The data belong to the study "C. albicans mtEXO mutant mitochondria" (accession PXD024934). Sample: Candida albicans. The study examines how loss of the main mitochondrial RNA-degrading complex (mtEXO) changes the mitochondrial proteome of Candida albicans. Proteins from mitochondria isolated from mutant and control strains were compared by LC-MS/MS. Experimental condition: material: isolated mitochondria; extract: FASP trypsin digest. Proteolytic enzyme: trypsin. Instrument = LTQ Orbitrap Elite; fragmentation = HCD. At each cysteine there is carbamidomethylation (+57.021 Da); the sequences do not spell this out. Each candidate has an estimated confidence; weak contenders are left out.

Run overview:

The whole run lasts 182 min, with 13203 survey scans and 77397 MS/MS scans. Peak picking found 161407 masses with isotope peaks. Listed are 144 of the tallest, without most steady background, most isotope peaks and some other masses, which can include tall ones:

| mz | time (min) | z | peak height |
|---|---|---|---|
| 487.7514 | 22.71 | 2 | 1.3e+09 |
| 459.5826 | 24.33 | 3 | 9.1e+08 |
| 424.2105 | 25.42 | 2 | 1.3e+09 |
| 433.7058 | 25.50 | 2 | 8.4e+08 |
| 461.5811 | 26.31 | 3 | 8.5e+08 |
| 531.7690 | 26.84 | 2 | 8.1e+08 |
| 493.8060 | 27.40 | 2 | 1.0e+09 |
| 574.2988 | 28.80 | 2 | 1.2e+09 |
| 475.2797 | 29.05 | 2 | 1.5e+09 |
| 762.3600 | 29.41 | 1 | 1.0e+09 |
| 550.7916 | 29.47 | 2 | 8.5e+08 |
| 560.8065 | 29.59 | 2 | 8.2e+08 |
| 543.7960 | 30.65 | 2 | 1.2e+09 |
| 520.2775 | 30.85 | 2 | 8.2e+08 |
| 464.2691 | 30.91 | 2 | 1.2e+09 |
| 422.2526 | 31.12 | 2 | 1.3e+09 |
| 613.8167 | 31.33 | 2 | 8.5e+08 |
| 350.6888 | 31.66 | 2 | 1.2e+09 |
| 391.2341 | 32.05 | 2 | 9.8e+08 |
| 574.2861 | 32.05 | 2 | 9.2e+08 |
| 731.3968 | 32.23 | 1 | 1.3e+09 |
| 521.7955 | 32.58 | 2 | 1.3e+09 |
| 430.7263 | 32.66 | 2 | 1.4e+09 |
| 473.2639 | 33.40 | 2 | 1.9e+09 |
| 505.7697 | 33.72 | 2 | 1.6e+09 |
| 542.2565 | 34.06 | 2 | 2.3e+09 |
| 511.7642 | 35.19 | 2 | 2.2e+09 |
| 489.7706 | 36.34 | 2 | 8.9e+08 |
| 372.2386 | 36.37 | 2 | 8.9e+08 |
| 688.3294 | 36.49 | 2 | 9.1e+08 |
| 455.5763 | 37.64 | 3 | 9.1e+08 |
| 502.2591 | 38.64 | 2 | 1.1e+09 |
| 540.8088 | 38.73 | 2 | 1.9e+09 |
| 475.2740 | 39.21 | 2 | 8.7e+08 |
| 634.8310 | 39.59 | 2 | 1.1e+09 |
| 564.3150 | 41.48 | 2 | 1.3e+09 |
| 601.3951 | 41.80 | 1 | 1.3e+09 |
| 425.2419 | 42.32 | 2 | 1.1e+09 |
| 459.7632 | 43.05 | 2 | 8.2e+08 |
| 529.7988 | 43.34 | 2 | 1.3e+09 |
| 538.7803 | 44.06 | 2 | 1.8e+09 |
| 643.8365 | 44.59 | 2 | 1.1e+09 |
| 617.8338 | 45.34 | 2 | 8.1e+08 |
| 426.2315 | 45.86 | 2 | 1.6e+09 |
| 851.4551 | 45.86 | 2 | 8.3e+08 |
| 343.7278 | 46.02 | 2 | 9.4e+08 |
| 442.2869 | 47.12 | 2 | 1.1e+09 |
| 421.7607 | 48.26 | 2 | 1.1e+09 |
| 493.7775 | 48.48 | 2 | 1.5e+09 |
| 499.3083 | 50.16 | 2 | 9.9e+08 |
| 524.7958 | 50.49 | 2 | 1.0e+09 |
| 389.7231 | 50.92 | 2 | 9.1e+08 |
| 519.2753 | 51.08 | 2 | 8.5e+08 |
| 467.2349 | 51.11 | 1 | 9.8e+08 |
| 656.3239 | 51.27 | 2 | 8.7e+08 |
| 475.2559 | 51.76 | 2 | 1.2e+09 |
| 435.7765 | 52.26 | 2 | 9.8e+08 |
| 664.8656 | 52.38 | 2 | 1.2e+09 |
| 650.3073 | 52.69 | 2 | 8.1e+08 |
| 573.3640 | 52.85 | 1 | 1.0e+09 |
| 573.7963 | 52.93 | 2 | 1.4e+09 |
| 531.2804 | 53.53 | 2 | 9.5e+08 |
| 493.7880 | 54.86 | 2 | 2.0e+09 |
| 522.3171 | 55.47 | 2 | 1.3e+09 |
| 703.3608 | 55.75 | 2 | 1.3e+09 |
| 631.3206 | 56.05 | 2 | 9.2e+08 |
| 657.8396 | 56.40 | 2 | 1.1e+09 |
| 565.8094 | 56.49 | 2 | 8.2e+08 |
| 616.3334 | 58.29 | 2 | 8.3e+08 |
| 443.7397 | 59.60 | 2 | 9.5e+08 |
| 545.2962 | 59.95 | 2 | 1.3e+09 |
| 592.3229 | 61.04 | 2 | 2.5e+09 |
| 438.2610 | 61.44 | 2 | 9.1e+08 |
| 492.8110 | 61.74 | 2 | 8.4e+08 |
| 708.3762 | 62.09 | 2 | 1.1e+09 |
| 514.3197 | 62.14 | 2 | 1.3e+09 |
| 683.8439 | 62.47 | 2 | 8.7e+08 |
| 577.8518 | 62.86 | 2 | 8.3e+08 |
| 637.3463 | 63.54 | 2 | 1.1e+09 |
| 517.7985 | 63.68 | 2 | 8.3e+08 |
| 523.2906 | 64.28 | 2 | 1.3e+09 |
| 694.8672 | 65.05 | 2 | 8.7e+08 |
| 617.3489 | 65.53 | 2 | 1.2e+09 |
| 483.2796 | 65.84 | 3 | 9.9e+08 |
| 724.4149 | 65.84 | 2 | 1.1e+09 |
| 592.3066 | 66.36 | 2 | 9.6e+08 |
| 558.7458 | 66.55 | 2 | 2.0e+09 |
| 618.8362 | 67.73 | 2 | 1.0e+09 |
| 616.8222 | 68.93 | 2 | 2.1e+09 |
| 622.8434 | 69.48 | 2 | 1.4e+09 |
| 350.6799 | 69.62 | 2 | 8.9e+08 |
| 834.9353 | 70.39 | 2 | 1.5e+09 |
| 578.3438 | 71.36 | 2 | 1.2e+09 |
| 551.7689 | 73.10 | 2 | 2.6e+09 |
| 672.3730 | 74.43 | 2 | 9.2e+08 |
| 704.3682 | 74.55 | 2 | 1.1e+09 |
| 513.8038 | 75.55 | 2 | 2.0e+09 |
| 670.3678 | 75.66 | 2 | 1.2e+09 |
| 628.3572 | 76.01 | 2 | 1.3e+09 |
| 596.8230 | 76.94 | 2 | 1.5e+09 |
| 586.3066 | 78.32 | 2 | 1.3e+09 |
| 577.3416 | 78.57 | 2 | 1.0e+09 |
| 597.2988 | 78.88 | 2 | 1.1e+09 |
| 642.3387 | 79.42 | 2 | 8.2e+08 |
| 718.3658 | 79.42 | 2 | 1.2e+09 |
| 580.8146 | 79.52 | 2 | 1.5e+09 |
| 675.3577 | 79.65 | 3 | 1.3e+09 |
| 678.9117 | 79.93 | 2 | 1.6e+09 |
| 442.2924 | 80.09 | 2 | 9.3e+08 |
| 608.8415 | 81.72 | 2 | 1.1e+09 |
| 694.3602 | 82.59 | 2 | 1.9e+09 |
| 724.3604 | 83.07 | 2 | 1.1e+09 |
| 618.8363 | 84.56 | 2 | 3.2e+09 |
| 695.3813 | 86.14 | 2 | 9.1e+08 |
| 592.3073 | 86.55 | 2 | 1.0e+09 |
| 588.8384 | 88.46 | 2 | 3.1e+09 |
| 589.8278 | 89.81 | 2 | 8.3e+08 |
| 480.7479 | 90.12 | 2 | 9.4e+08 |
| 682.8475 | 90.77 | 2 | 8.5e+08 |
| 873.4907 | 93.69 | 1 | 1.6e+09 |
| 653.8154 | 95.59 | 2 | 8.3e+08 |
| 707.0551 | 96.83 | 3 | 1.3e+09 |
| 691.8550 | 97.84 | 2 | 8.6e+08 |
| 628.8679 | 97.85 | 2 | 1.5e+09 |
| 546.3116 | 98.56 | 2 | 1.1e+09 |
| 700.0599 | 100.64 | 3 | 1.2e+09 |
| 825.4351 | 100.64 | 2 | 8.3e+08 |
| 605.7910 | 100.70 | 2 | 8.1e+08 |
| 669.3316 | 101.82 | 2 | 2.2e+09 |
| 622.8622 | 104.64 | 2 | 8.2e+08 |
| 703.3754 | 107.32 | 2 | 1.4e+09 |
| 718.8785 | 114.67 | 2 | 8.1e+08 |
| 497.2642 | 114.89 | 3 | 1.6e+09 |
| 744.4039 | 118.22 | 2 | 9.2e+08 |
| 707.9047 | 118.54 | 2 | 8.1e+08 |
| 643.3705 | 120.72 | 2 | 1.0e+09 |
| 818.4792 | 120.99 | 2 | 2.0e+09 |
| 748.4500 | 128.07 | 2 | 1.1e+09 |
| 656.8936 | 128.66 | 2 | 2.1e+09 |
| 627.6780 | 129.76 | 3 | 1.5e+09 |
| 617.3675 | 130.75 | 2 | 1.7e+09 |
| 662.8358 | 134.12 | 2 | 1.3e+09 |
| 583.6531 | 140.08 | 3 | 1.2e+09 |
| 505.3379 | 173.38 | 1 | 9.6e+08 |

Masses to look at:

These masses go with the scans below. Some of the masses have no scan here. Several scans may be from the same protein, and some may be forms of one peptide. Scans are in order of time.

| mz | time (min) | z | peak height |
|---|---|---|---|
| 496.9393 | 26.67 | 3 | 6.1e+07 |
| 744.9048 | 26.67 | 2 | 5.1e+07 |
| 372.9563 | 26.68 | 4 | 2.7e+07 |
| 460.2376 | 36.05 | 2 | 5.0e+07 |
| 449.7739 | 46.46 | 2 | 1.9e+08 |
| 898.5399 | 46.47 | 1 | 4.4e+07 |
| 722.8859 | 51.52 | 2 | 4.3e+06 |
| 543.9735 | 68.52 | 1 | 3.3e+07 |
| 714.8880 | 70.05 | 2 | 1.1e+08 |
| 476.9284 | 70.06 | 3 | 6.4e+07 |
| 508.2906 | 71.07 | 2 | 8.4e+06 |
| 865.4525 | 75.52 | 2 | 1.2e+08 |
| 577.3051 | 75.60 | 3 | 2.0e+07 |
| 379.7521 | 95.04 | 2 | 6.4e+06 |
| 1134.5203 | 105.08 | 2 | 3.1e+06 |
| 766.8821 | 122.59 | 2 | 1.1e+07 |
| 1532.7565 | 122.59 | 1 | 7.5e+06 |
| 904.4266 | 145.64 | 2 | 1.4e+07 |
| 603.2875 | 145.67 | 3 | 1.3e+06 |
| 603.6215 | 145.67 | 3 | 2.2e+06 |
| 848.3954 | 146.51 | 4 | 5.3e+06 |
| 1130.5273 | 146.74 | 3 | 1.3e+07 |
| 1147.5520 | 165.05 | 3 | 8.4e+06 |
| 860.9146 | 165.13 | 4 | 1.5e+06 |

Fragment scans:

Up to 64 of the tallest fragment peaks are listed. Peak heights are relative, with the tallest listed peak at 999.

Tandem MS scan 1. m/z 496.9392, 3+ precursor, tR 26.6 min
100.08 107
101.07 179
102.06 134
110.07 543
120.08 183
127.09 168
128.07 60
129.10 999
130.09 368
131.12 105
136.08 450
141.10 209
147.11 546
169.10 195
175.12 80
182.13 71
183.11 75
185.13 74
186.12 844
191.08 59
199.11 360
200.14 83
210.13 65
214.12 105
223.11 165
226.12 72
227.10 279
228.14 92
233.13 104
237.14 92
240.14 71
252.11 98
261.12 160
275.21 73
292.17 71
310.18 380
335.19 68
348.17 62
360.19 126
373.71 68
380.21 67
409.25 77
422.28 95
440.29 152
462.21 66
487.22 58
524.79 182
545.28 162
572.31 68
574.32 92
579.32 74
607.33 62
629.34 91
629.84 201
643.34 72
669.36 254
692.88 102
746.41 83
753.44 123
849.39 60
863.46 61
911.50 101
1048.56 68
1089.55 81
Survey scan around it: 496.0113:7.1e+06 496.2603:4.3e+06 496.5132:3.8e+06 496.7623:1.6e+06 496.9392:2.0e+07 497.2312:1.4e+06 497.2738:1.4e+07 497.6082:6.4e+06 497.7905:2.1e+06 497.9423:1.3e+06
Proposed peptides: {"NVQVHNKPYVYK": "99%"}
Assigned peaks: immonium Q 101.07 | immonium H 110.07 | y1-H2O 129.10 | y1-NH3 130.09 | immonium Y 136.08 | y1 147.11 | a2 186.12 | VQ-CO internal 200.14 | b2 214.12 | VQ internal 228.14 | PY-CO internal 233.13 | VH internal 237.14 | HN internal 252.11 | PY internal 261.12 | y2-H2O 292.17 | y2 310.18 | y5++ 335.19 | PYV internal 360.19 | HNK internal 380.21 | y3 409.25 | y8++ 524.79 | y4 572.31 | y9++ 574.32 | y10-NH3++ 629.84 | y5 669.36 | y7 911.50 | y8 1048.56

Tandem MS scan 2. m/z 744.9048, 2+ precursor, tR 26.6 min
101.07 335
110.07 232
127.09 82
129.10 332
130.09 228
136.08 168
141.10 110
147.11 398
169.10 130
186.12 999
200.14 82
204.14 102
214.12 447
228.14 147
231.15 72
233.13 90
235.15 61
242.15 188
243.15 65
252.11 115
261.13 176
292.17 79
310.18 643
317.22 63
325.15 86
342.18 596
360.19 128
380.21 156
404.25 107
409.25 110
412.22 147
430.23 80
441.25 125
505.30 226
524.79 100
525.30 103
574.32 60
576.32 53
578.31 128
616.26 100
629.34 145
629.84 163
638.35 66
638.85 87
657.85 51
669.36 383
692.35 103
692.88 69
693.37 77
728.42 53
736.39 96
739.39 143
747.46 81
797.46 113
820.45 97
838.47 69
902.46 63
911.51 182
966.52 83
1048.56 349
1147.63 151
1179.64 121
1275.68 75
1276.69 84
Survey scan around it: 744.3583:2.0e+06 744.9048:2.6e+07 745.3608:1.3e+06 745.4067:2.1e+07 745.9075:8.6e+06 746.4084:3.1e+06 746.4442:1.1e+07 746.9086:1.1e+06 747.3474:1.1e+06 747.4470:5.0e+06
The same neutral mass as scan 1, at another charge and at about the same time. The peaks in common include scan 1's y1, y2, y3, y5, y7, y8, y8++ and y9++.
Proposed peptides: {"NVQVHNKPYVYK": "99%"}
Assigned peaks: immonium Q 101.07 | immonium H 110.07 | y1-H2O 129.10 | y1-NH3 130.09 | immonium Y 136.08 | y1 147.11 | a2 186.12 | VQ-CO internal 200.14 | b2 214.12 | VQ internal 228.14 | PY-CO internal 233.13 | NK internal 243.15 | HN internal 252.11 | PY internal 261.13 | y2-H2O 292.17 | y2 310.18 | b3-NH3 325.15 | b3 342.18 | PYV internal 360.19 | HNK internal 380.21 | y3 409.25 | b4 441.25 | y8++ 524.79 | y9++ 574.32 | b5 578.31 | y10-NH3++ 629.84 | y10++ 638.35 | y10++ 13C 638.85 | y5 669.36 | b6 692.35 | parent-NH3++ 736.39 | y6 797.46 | b7 820.45 | y7 911.51 | y8 1048.56 | y9 1147.63 | b10 1179.64

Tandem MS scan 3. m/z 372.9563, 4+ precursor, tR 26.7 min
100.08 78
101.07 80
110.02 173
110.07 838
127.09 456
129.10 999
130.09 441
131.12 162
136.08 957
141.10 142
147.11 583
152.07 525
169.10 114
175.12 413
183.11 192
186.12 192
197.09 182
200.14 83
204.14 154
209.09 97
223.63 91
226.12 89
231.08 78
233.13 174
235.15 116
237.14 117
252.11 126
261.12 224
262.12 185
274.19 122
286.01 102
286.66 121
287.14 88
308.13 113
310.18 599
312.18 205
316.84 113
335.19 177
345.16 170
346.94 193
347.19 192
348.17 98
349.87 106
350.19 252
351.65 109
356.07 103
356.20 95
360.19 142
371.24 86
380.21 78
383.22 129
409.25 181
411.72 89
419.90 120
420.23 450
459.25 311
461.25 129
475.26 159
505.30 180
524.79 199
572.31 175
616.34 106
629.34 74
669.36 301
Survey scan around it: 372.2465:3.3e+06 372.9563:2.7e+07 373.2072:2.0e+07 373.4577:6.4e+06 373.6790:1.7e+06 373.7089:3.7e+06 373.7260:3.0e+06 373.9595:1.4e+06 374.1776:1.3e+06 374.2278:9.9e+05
Same neutral mass as scan 1, at another charge and at about the same time. The peaks in common include scan 1's y1, y2, y3, y4, y5, y5++ and y8++.
Proposed peptides: {"NVQVHNKPYVYK": "99%"}
Assigned peaks: immonium Q 101.07 | immonium H 110.07 | y1-H2O 129.10 | y1-NH3 130.09 | immonium Y 136.08 | y1 147.11 | a2 186.12 | b2-NH3 197.09 | PY-CO internal 233.13 | VH internal 237.14 | HN internal 252.11 | PY internal 261.12 | y4++ 286.66 | y2 310.18 | y5++ 335.19 | y8+++ 350.19 | PYV internal 360.19 | HNK internal 380.21 | y9+++ 383.22 | y3 409.25 | y8++ 524.79 | y4 572.31 | y5 669.36

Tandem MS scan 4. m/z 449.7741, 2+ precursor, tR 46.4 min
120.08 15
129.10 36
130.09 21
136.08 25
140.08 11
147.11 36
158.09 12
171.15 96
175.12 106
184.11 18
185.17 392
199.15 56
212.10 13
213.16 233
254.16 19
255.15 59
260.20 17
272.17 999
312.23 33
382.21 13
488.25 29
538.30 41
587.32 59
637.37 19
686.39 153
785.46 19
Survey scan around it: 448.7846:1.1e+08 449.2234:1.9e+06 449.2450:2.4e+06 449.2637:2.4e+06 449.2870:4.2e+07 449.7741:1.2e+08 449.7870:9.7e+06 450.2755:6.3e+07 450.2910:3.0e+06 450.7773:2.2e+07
Proposed peptides: {"LVVVTDPR": "99%"}
Assigned peaks: y1-NH3 158.09 | VV-CO internal 171.15 | y1 175.12 | a2 185.17 | VV internal 199.15 | b2 213.16 | y2-H2O 254.16 | y2-NH3 255.15 | y2 272.17 | b3 312.23 | y4 488.25 | y5 587.32 | y6 686.39 | y7 785.46

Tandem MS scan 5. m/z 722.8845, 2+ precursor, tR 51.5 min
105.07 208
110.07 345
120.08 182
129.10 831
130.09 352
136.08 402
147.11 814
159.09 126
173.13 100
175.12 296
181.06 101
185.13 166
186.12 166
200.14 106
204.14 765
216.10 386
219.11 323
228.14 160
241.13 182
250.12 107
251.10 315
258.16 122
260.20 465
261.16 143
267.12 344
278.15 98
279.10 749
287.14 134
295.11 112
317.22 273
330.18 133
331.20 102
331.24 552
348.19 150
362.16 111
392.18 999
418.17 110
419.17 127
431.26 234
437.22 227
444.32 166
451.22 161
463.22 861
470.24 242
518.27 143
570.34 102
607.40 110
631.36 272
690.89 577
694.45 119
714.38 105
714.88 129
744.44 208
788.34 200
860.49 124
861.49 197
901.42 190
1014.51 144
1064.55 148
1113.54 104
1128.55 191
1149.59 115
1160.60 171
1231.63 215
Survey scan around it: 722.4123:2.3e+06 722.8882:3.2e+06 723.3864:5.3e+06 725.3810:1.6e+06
Proposed peptides: {"TRPDGM(ox)NIINIGK": "99%"}
Assigned peaks: y1-H2O 129.10 | y1-NH3 130.09 | y1 147.11 | y2-H2O 186.12 | y2 204.14 | b2-NH3 241.13 | b2 258.16 | y3 317.22 | y4 431.26 | b8++ 451.22 | b4 470.24 | parent-CH4SO++ 690.89 | parent-NH3++ 714.38 | parent-NH3++ 13C 714.88 | b7 788.34 | b8 901.42 | b9 1014.51 | b10-CH4SO 1064.55 | b10 1128.55

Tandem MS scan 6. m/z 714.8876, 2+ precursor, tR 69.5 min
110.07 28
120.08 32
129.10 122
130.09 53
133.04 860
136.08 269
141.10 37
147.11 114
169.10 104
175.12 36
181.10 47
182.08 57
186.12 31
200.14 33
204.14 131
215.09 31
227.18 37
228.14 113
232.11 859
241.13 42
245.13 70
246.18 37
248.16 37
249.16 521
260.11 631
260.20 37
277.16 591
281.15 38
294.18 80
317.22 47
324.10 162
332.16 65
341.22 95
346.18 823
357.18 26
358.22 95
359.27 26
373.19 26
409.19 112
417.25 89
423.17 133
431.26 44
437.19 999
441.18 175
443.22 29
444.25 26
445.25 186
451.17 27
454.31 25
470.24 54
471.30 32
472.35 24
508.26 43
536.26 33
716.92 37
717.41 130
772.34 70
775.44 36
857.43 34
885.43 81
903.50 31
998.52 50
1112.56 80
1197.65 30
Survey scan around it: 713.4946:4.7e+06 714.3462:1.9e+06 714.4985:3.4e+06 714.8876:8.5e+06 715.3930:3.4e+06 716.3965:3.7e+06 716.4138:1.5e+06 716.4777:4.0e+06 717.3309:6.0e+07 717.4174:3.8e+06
Compared with scan 5, this peptide measures about 15.99 Da lighter. The peaks in common include scan 5's b4, y1, y2, y3 and y4. Shifted by that mass, divided by the ion's charge: that scan's b7 to 772.34, b8 to 885.43, b8++ to 443.22, b9 to 998.52, b10 to 1112.56.
Proposed peptides: {"TRPDGMNIINIGK": "90%"}
Assigned peaks: y1-H2O 129.10 | y1-NH3 130.09 | y1 147.11 | y2-H2O 186.12 | y2 204.14 | b2-NH3 241.13 | y3 317.22 | y4 431.26 | b8++ 443.22 | b4 470.24 | b7 772.34 | a8 857.43 | b8 885.43 | b9 998.52 | b10 1112.56

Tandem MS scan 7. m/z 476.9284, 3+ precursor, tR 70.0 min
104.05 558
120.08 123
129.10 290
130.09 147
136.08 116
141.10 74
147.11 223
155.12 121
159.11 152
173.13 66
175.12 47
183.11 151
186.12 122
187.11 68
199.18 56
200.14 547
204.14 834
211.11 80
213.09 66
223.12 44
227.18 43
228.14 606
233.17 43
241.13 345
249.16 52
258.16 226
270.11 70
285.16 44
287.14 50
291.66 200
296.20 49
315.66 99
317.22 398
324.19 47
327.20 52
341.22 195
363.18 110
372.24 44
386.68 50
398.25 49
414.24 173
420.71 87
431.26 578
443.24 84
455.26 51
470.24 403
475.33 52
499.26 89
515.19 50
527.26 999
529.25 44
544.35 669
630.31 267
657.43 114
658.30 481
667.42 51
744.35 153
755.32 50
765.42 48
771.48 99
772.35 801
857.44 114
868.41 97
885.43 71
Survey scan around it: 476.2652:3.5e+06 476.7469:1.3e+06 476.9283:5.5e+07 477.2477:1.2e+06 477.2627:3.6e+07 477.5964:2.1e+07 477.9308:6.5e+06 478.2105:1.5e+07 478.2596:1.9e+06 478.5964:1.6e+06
Same neutral mass as scan 6, at another charge. The peaks in common include scan 6's b4, b7, b8, y1, y2, y3 and y4.
Proposed peptides: {"TRPDGMNIINIGK": "99%"}
Assigned peaks: immonium M 104.05 | y1-H2O 129.10 | y1-NH3 130.09 | y1 147.11 | y3++ 159.11 | y2-H2O 186.12 | y2-NH3 187.11 | II-CO internal 199.18 | NI-CO internal 200.14 | y2 204.14 | PD internal 213.09 | II internal 227.18 | NI internal 228.14 | b2-NH3 241.13 | b2 258.16 | PDG internal 270.11 | NIG internal 285.16 | y3 317.22 | NII internal 341.22 | b7++ 386.68 | y4-NH3 414.24 | y4 431.26 | NIIN internal 455.26 | b4 470.24 | a5 499.26 | PDGMN internal 515.19 | b5 527.26 | y5 544.35 | a6 630.31 | y6 657.43 | b6 658.30 | a7 744.35 | b7-NH3 755.32 | y7 771.48 | b7 772.35 | a8 857.44 | b8-NH3 868.41 | b8 885.43

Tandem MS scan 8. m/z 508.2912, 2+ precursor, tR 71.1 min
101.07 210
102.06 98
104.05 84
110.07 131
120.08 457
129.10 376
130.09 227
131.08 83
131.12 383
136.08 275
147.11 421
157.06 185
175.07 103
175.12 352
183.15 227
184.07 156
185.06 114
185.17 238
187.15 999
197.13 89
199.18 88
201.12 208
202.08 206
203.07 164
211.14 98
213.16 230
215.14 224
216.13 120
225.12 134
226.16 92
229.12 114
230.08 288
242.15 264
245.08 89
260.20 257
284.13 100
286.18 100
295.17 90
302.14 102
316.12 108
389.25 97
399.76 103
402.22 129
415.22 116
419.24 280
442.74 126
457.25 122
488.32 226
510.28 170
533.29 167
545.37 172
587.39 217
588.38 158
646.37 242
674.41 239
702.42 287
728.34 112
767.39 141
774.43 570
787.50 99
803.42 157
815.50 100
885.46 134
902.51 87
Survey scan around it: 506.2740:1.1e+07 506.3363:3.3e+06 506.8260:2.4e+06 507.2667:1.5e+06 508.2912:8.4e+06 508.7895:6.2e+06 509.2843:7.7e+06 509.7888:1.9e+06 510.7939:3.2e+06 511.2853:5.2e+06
Proposed peptides: {"LQQLNPFR": "99%"}
Assigned peaks: immonium Q 101.07 | immonium F 120.08 | y1 175.12 | b2-NH3 225.12 | b2 242.15 | y3-NH3 402.22 | y3 419.24 | y4 533.29 | y5 646.37 | y6 774.43 | y7-NH3 885.46

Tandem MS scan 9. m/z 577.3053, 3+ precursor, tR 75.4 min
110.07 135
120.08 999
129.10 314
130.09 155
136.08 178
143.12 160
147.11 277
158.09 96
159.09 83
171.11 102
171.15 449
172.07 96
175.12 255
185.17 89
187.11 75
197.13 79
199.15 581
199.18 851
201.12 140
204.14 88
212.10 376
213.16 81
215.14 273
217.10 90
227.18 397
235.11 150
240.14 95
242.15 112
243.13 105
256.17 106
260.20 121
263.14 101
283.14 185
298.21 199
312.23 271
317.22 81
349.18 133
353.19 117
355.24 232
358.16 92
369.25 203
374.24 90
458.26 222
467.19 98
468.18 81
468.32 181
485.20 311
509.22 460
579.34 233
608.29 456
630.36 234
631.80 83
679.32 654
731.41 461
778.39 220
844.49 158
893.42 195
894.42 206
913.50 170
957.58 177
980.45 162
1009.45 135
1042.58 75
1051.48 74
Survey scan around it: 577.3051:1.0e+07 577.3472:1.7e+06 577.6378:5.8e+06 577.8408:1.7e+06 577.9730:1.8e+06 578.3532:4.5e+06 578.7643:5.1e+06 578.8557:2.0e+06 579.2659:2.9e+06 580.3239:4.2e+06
Proposed peptides: {"IIAAVPNASDVAVCSSR": "99%"}
Assigned peaks: y1-NH3 158.09 | y1 175.12 | a2 199.18 | b2 227.18 | AAV internal 242.15 | IAA internal 256.17 | PNA internal 283.14 | b3 298.21 | y3 349.18 | IAAV internal 355.24 | b4 369.25 | b5 468.32 | PNASD internal 485.20 | y4 509.22 | y5 608.29 | y12++ 631.80 | y6 679.32 | y7 778.39 | y8 893.42 | y8 13C 894.42 | y9 980.45 | y10 1051.48

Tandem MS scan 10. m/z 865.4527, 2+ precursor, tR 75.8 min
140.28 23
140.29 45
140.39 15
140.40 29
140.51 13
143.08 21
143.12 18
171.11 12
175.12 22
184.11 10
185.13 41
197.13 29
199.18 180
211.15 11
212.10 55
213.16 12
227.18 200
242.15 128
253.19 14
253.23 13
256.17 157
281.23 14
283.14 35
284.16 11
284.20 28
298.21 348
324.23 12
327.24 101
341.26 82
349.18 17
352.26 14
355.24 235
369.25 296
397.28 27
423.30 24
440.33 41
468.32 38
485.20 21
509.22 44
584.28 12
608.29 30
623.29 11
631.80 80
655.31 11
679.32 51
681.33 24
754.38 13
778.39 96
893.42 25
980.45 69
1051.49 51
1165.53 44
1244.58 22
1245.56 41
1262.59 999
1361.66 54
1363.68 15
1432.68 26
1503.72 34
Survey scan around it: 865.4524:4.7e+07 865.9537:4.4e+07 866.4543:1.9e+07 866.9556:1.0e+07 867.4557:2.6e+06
Same neutral mass as scan 9, in a different charge state and at about the same time. The peaks in common include scan 9's y4, y5, y6, y7, y8, y9, y10 and y12++.
Proposed peptides: {"IIAAVPNASDVAVCSSR": "99%"}
Assigned peaks: AA internal 143.08 | AV-CO internal 143.12 | AV internal 171.11 | y1 175.12 | PN-CO internal 184.11 | IA internal 185.13 | VP internal 197.13 | a2 199.18 | PN internal 212.10 | b2 227.18 | AAV internal 242.15 | IAA internal 256.17 | PNA internal 283.14 | b3 298.21 | a4 341.26 | y3 349.18 | IAAV internal 355.24 | b4 369.25 | a5 440.33 | b5 468.32 | PNASD internal 485.20 | y4 509.22 | y5 608.29 | y12++ 631.80 | y6 679.32 | y13++ 681.33 | y7 778.39 | y8 893.42 | y9 980.45 | y10 1051.49 | y11 1165.53 | y12-H2O 1244.58 | y12-NH3 1245.56 | y12 1262.59 | y13 1361.66 | y15 1503.72

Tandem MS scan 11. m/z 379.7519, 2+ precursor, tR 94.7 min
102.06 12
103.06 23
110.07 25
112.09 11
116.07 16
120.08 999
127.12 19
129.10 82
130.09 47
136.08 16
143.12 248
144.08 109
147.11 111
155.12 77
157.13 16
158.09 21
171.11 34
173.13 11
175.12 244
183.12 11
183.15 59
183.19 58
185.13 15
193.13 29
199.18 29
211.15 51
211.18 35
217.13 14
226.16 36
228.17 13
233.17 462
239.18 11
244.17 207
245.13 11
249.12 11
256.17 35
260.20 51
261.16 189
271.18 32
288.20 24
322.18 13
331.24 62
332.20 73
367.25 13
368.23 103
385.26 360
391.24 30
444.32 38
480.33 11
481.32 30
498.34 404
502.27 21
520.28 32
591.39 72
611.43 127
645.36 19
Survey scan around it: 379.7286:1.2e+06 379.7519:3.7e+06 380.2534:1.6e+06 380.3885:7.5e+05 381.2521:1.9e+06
Proposed peptides: unidentified

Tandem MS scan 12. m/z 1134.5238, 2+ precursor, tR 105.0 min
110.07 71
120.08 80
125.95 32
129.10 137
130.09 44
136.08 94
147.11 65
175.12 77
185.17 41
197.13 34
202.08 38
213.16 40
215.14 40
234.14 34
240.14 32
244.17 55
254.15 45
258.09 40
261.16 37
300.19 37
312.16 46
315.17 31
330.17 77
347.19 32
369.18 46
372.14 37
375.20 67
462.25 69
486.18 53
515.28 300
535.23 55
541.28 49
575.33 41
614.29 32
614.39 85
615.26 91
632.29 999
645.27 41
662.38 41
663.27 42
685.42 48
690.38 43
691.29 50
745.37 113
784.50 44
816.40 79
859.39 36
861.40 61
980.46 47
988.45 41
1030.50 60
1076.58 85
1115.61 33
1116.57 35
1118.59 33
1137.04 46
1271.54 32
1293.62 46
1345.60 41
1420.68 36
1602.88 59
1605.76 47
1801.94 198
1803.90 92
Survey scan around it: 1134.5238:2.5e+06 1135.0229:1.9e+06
Proposed peptides: {"LTDMDSPSEYVDVAIPCNNK": "99%"}
Assigned peaks: y1-H2O 129.10 | y1-NH3 130.09 | immonium Y 136.08 | y1 147.11 | b2-H2O 197.13 | b2 215.14 | PC internal 258.09 | y2 261.16 | b3-H2O 312.16 | b3 330.17 | PCN internal 372.14 | y3 375.20 | PCNN internal 486.18 | y4 535.23 | y5-NH3 615.26 | y5 632.29 | b6 663.27 | y6 745.37 | y7 816.40 | y9 1030.50 | y14 1605.76

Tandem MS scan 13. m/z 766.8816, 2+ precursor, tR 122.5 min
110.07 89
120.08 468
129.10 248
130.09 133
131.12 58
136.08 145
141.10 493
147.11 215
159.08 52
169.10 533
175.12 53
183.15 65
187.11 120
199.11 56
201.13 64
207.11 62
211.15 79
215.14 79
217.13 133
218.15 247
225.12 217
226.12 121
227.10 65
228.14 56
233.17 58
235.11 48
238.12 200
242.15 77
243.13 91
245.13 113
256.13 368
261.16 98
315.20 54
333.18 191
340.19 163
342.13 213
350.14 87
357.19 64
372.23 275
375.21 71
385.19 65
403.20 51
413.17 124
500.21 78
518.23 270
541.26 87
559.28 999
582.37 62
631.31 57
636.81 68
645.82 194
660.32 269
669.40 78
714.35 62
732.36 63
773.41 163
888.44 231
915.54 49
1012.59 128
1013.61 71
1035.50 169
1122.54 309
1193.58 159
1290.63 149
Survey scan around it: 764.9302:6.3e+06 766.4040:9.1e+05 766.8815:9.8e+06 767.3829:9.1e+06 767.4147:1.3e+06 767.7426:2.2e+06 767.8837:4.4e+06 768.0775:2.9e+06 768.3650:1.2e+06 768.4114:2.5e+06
Proposed peptides: {"(ac)-SLPASFDLTPEDAK": "99%"}
Assigned peaks: immonium F 120.08 | y1-H2O 129.10 | y1-NH3 130.09 | PA-CO internal 141.10 | y1 147.11 | AS internal 159.08 | PA internal 169.10 | LP-CO internal 183.15 | TP internal 199.11 | y2-NH3 201.13 | SF-CO internal 207.11 | LP internal 211.15 | a2 215.14 | y2 218.15 | b2-H2O 225.12 | PE internal 227.10 | SF internal 235.11 | PAS-H2O internal 238.12 | b2 243.13 | PAS internal 256.13 | y3 333.18 | b3 340.19 | PED internal 342.13 | SFD internal 350.14 | PASF internal 403.20 | PEDA internal 413.17 | PASFD internal 518.23 | y5-H2O 541.26 | y5 559.28 | PASFDL internal 631.31 | y12-H2O++ 636.81 | y12++ 645.82 | y6 660.32 | y7 773.41 | y8 888.44 | y9 1035.50 | y10 1122.54 | y11 1193.58 | y12 1290.63

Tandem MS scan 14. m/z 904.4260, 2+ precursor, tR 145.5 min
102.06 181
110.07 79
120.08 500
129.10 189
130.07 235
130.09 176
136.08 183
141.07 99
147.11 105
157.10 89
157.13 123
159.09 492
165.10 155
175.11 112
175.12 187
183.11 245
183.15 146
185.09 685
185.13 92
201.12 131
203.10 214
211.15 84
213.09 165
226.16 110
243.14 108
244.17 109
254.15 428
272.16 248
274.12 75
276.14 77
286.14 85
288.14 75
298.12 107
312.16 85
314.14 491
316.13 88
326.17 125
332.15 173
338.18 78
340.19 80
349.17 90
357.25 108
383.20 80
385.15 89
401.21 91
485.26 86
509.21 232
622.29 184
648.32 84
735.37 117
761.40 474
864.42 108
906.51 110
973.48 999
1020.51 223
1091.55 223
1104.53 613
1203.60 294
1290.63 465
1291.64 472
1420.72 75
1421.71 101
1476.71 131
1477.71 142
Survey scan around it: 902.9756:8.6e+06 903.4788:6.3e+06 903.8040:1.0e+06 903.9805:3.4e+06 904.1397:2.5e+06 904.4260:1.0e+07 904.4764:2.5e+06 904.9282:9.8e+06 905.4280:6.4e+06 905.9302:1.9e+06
Proposed peptides: {"TTEWSVMPDLYFYR": "99%"}
Assigned peaks: immonium E 102.06 | immonium F 120.08 | immonium Y 136.08 | immonium W 159.09 | a2 175.11 | y1 175.12 | b2-H2O 185.09 | b2 203.10 | PD internal 213.09 | WS internal 274.12 | EW-CO internal 288.14 | EW-H2O internal 298.12 | b3-H2O 314.14 | EW internal 316.13 | PDL internal 326.17 | b3 332.15 | y2 338.18 | y3 485.26 | y4 648.32 | y5 761.40 | y7 973.48 | y8 1104.53 | y9 1203.60 | y10 1290.63 | y10 13C 1291.64 | y11 1476.71 | y11 13C 1477.71

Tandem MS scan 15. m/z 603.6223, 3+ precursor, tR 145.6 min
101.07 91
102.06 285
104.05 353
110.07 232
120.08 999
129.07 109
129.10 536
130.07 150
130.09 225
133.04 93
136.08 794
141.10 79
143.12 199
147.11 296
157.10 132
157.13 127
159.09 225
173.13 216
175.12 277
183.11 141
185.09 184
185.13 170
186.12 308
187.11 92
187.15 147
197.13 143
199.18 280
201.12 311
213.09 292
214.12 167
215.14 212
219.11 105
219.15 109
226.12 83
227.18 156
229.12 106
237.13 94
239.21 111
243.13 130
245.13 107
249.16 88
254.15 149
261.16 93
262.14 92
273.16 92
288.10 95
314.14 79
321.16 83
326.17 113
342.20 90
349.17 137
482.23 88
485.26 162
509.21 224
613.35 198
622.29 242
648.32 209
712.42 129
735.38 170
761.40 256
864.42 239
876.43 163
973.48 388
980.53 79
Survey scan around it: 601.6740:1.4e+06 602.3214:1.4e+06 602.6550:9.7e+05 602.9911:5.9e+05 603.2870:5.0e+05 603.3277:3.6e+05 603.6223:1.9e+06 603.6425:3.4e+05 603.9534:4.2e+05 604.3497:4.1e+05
Proposed peptides: {"TTEWSVMPDLYFYR with an M+1 precursor": "90%"}
Assigned peaks: immonium E 102.06 | immonium M 104.05 | immonium F 120.08 | immonium Y 136.08 | immonium W 159.09 | y1 175.12 | b2-H2O 185.09 | b3-H2O 314.14 | y2-NH3 321.16 | PDL internal 326.17 | y3 485.26 | y4 648.32 | y5 761.40 | y6 876.43 | y7 973.48

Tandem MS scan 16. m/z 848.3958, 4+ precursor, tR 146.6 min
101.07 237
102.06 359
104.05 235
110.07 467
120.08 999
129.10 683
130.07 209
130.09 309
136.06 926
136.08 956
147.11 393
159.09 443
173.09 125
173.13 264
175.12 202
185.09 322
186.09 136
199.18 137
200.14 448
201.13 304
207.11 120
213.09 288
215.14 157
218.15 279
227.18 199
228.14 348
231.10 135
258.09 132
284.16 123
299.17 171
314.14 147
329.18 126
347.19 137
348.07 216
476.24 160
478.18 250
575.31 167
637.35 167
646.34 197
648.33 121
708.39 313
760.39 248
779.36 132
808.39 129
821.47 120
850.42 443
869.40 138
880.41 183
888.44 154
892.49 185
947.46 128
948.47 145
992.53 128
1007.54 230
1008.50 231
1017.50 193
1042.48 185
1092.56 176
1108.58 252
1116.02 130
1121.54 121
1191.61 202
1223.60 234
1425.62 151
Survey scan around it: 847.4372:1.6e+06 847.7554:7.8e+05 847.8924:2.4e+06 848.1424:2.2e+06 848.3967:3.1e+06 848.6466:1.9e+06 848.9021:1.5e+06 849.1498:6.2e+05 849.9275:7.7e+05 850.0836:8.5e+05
Proposed peptides: no reliable match

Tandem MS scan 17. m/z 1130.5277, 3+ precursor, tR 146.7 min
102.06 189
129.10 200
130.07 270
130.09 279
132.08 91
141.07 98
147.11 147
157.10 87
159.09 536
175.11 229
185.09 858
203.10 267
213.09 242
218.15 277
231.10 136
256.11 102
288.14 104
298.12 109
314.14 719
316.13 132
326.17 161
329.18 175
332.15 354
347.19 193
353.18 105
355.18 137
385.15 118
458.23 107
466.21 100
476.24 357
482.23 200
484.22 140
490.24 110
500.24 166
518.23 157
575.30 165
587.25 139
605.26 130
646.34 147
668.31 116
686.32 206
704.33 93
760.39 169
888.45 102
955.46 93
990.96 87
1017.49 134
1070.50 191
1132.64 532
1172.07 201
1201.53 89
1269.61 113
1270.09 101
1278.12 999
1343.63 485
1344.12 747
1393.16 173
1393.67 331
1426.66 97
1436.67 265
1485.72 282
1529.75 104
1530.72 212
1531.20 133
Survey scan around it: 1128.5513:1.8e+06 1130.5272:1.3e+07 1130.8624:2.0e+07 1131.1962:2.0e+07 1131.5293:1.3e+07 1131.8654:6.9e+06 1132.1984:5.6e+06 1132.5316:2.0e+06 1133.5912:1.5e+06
Proposed peptides: {"TTEWSVMPDLYFYRDPEEIEQNAVEEAK": "99%"}
Assigned peaks: immonium E 102.06 | y1-H2O 129.10 | y1-NH3 130.09 | y1 147.11 | immonium W 159.09 | a2 175.11 | b2-H2O 185.09 | b2 203.10 | PD internal 213.09 | y2 218.15 | TE internal 231.10 | EW-CO internal 288.14 | EW-H2O internal 298.12 | b3-H2O 314.14 | EW internal 316.13 | PDL internal 326.17 | y3-H2O 329.18 | b3 332.15 | y3 347.19 | y4-H2O 458.23 | y4 476.24 | a4 490.24 | y9-H2O++ 500.24 | b4 518.23 | y5 575.30 | b5-H2O 587.25 | b5 605.26 | y6 646.34 | b6-H2O 686.32 | b6 704.33 | y7 760.39 | y8 888.45 | y9 1017.49 | y19++ 1172.07 | y21-NH3++ 1269.61 | y21++ 1278.12 | y22++ 1343.63 | y23++ 1393.16 | y23++ 13C 1393.67 | y24++ 1436.67 | y13 1485.72

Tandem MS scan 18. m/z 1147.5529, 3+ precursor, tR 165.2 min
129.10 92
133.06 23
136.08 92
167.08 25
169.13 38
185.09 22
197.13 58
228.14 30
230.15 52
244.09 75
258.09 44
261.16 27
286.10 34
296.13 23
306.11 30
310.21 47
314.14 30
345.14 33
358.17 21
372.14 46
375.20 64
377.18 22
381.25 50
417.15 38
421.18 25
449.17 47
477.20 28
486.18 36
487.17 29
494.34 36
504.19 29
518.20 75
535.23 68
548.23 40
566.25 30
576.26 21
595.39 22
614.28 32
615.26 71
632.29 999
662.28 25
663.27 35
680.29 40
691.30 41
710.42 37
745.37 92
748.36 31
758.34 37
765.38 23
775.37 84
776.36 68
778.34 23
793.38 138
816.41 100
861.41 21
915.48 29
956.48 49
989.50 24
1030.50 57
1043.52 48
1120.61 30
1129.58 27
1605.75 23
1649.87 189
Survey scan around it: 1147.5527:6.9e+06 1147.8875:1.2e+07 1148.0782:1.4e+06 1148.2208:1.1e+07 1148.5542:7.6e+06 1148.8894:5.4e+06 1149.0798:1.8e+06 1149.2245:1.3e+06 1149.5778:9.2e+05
Relative to scan 12, this peptide measures about 1172.60 Da heavier. Shared peaks include scan 12's y2, y3, y4, y5, y6, y7, y9 and y14.
Proposed peptides: {"ESSYVNIPVIALTDMDSPSEYVDVAIPCNNK": "90%"}
Assigned peaks: y1-H2O 129.10 | immonium Y 136.08 | SP-H2O internal 167.08 | PV-CO internal 169.13 | SP internal 185.09 | PV internal 197.13 | NI internal 228.14 | PC internal 258.09 | y2 261.16 | b3-H2O 286.10 | PSE-H2O internal 296.13 | IPV internal 310.21 | PSE internal 314.14 | y3-NH3 358.17 | PCN internal 372.14 | y3 375.20 | YVN internal 377.18 | PVIA internal 381.25 | b4-H2O 449.17 | PSEY internal 477.20 | PCNN internal 486.18 | PVIAL internal 494.34 | y4 535.23 | b5-H2O 548.23 | b5 566.25 | PVIALT internal 595.39 | y5-NH3 615.26 | y5 632.29 | b6-H2O 662.28 | b6-NH3 663.27 | b6 680.29 | PSEYVD internal 691.30 | y6 745.37 | a7 765.38 | b7-H2O 775.37 | b7-NH3 776.36 | b7 793.38 | y7 816.41 | y8 915.48 | b9 989.50 | y9 1030.50 | y10 1129.58 | y14 1605.75

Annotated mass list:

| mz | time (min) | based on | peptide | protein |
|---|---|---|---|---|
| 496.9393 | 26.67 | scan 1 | NVQVHNKPYVYK | RPS0 |
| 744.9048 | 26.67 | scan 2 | NVQVHNKPYVYK | RPS0 |
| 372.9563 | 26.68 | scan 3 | NVQVHNKPYVYK | RPS0 |
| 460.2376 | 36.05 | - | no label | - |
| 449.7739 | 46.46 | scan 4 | LVVVTDPR | RPS0 |
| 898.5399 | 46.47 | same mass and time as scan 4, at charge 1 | LVVVTDPR | RPS0 |
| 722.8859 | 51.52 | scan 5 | TRPDGM(ox)NIINIGK | RPS0 |
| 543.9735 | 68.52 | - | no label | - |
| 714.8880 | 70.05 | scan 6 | TRPDGMNIINIGK | RPS0 |
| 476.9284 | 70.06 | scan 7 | TRPDGMNIINIGK | RPS0 |
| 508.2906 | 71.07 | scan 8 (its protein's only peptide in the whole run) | LQQLNPFR | Protein transport protein SFT2 (A0A1D8PNB2) (rests on one peptide) |
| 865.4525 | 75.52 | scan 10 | IIAAVPNASDVAVCSSR | RPS0 |
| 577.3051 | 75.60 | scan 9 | IIAAVPNASDVAVCSSR | RPS0 |
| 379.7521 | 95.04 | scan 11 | no label | - |
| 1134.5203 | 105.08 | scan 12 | LTDMDSPSEYVDVAIPCNNK | RPS0 |
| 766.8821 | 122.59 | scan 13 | (ac)-SLPASFDLTPEDAK | RPS0 |
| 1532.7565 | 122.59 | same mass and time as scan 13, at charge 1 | (ac)-SLPASFDLTPEDAK | RPS0 |
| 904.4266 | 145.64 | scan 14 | TTEWSVMPDLYFYR | RPS0 |
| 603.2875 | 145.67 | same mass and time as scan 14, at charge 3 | TTEWSVMPDLYFYR | RPS0 |
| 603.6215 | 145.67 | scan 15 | TTEWSVMPDLYFYR with an M+1 precursor | RPS0 |
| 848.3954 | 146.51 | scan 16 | no label | - |
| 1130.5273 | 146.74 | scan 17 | TTEWSVMPDLYFYRDPEEIEQNAVEEAK | RPS0 |
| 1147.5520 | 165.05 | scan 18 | ESSYVNIPVIALTDMDSPSEYVDVAIPCNNK | RPS0 |
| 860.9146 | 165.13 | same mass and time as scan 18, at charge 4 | ESSYVNIPVIALTDMDSPSEYVDVAIPCNNK | RPS0 |

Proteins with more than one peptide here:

- Scans 1, 2, 3, 4, 5, 6, 7, 9, 10, 12, 13, 14, 15, 17 and 18: 9 peptides of Small ribosomal subunit protein uS2 (RPS0, O42817). These scans cover residues 2-15, 28-52, 63-79, 120-127, 135-165 and 192-219 of its 261 residues.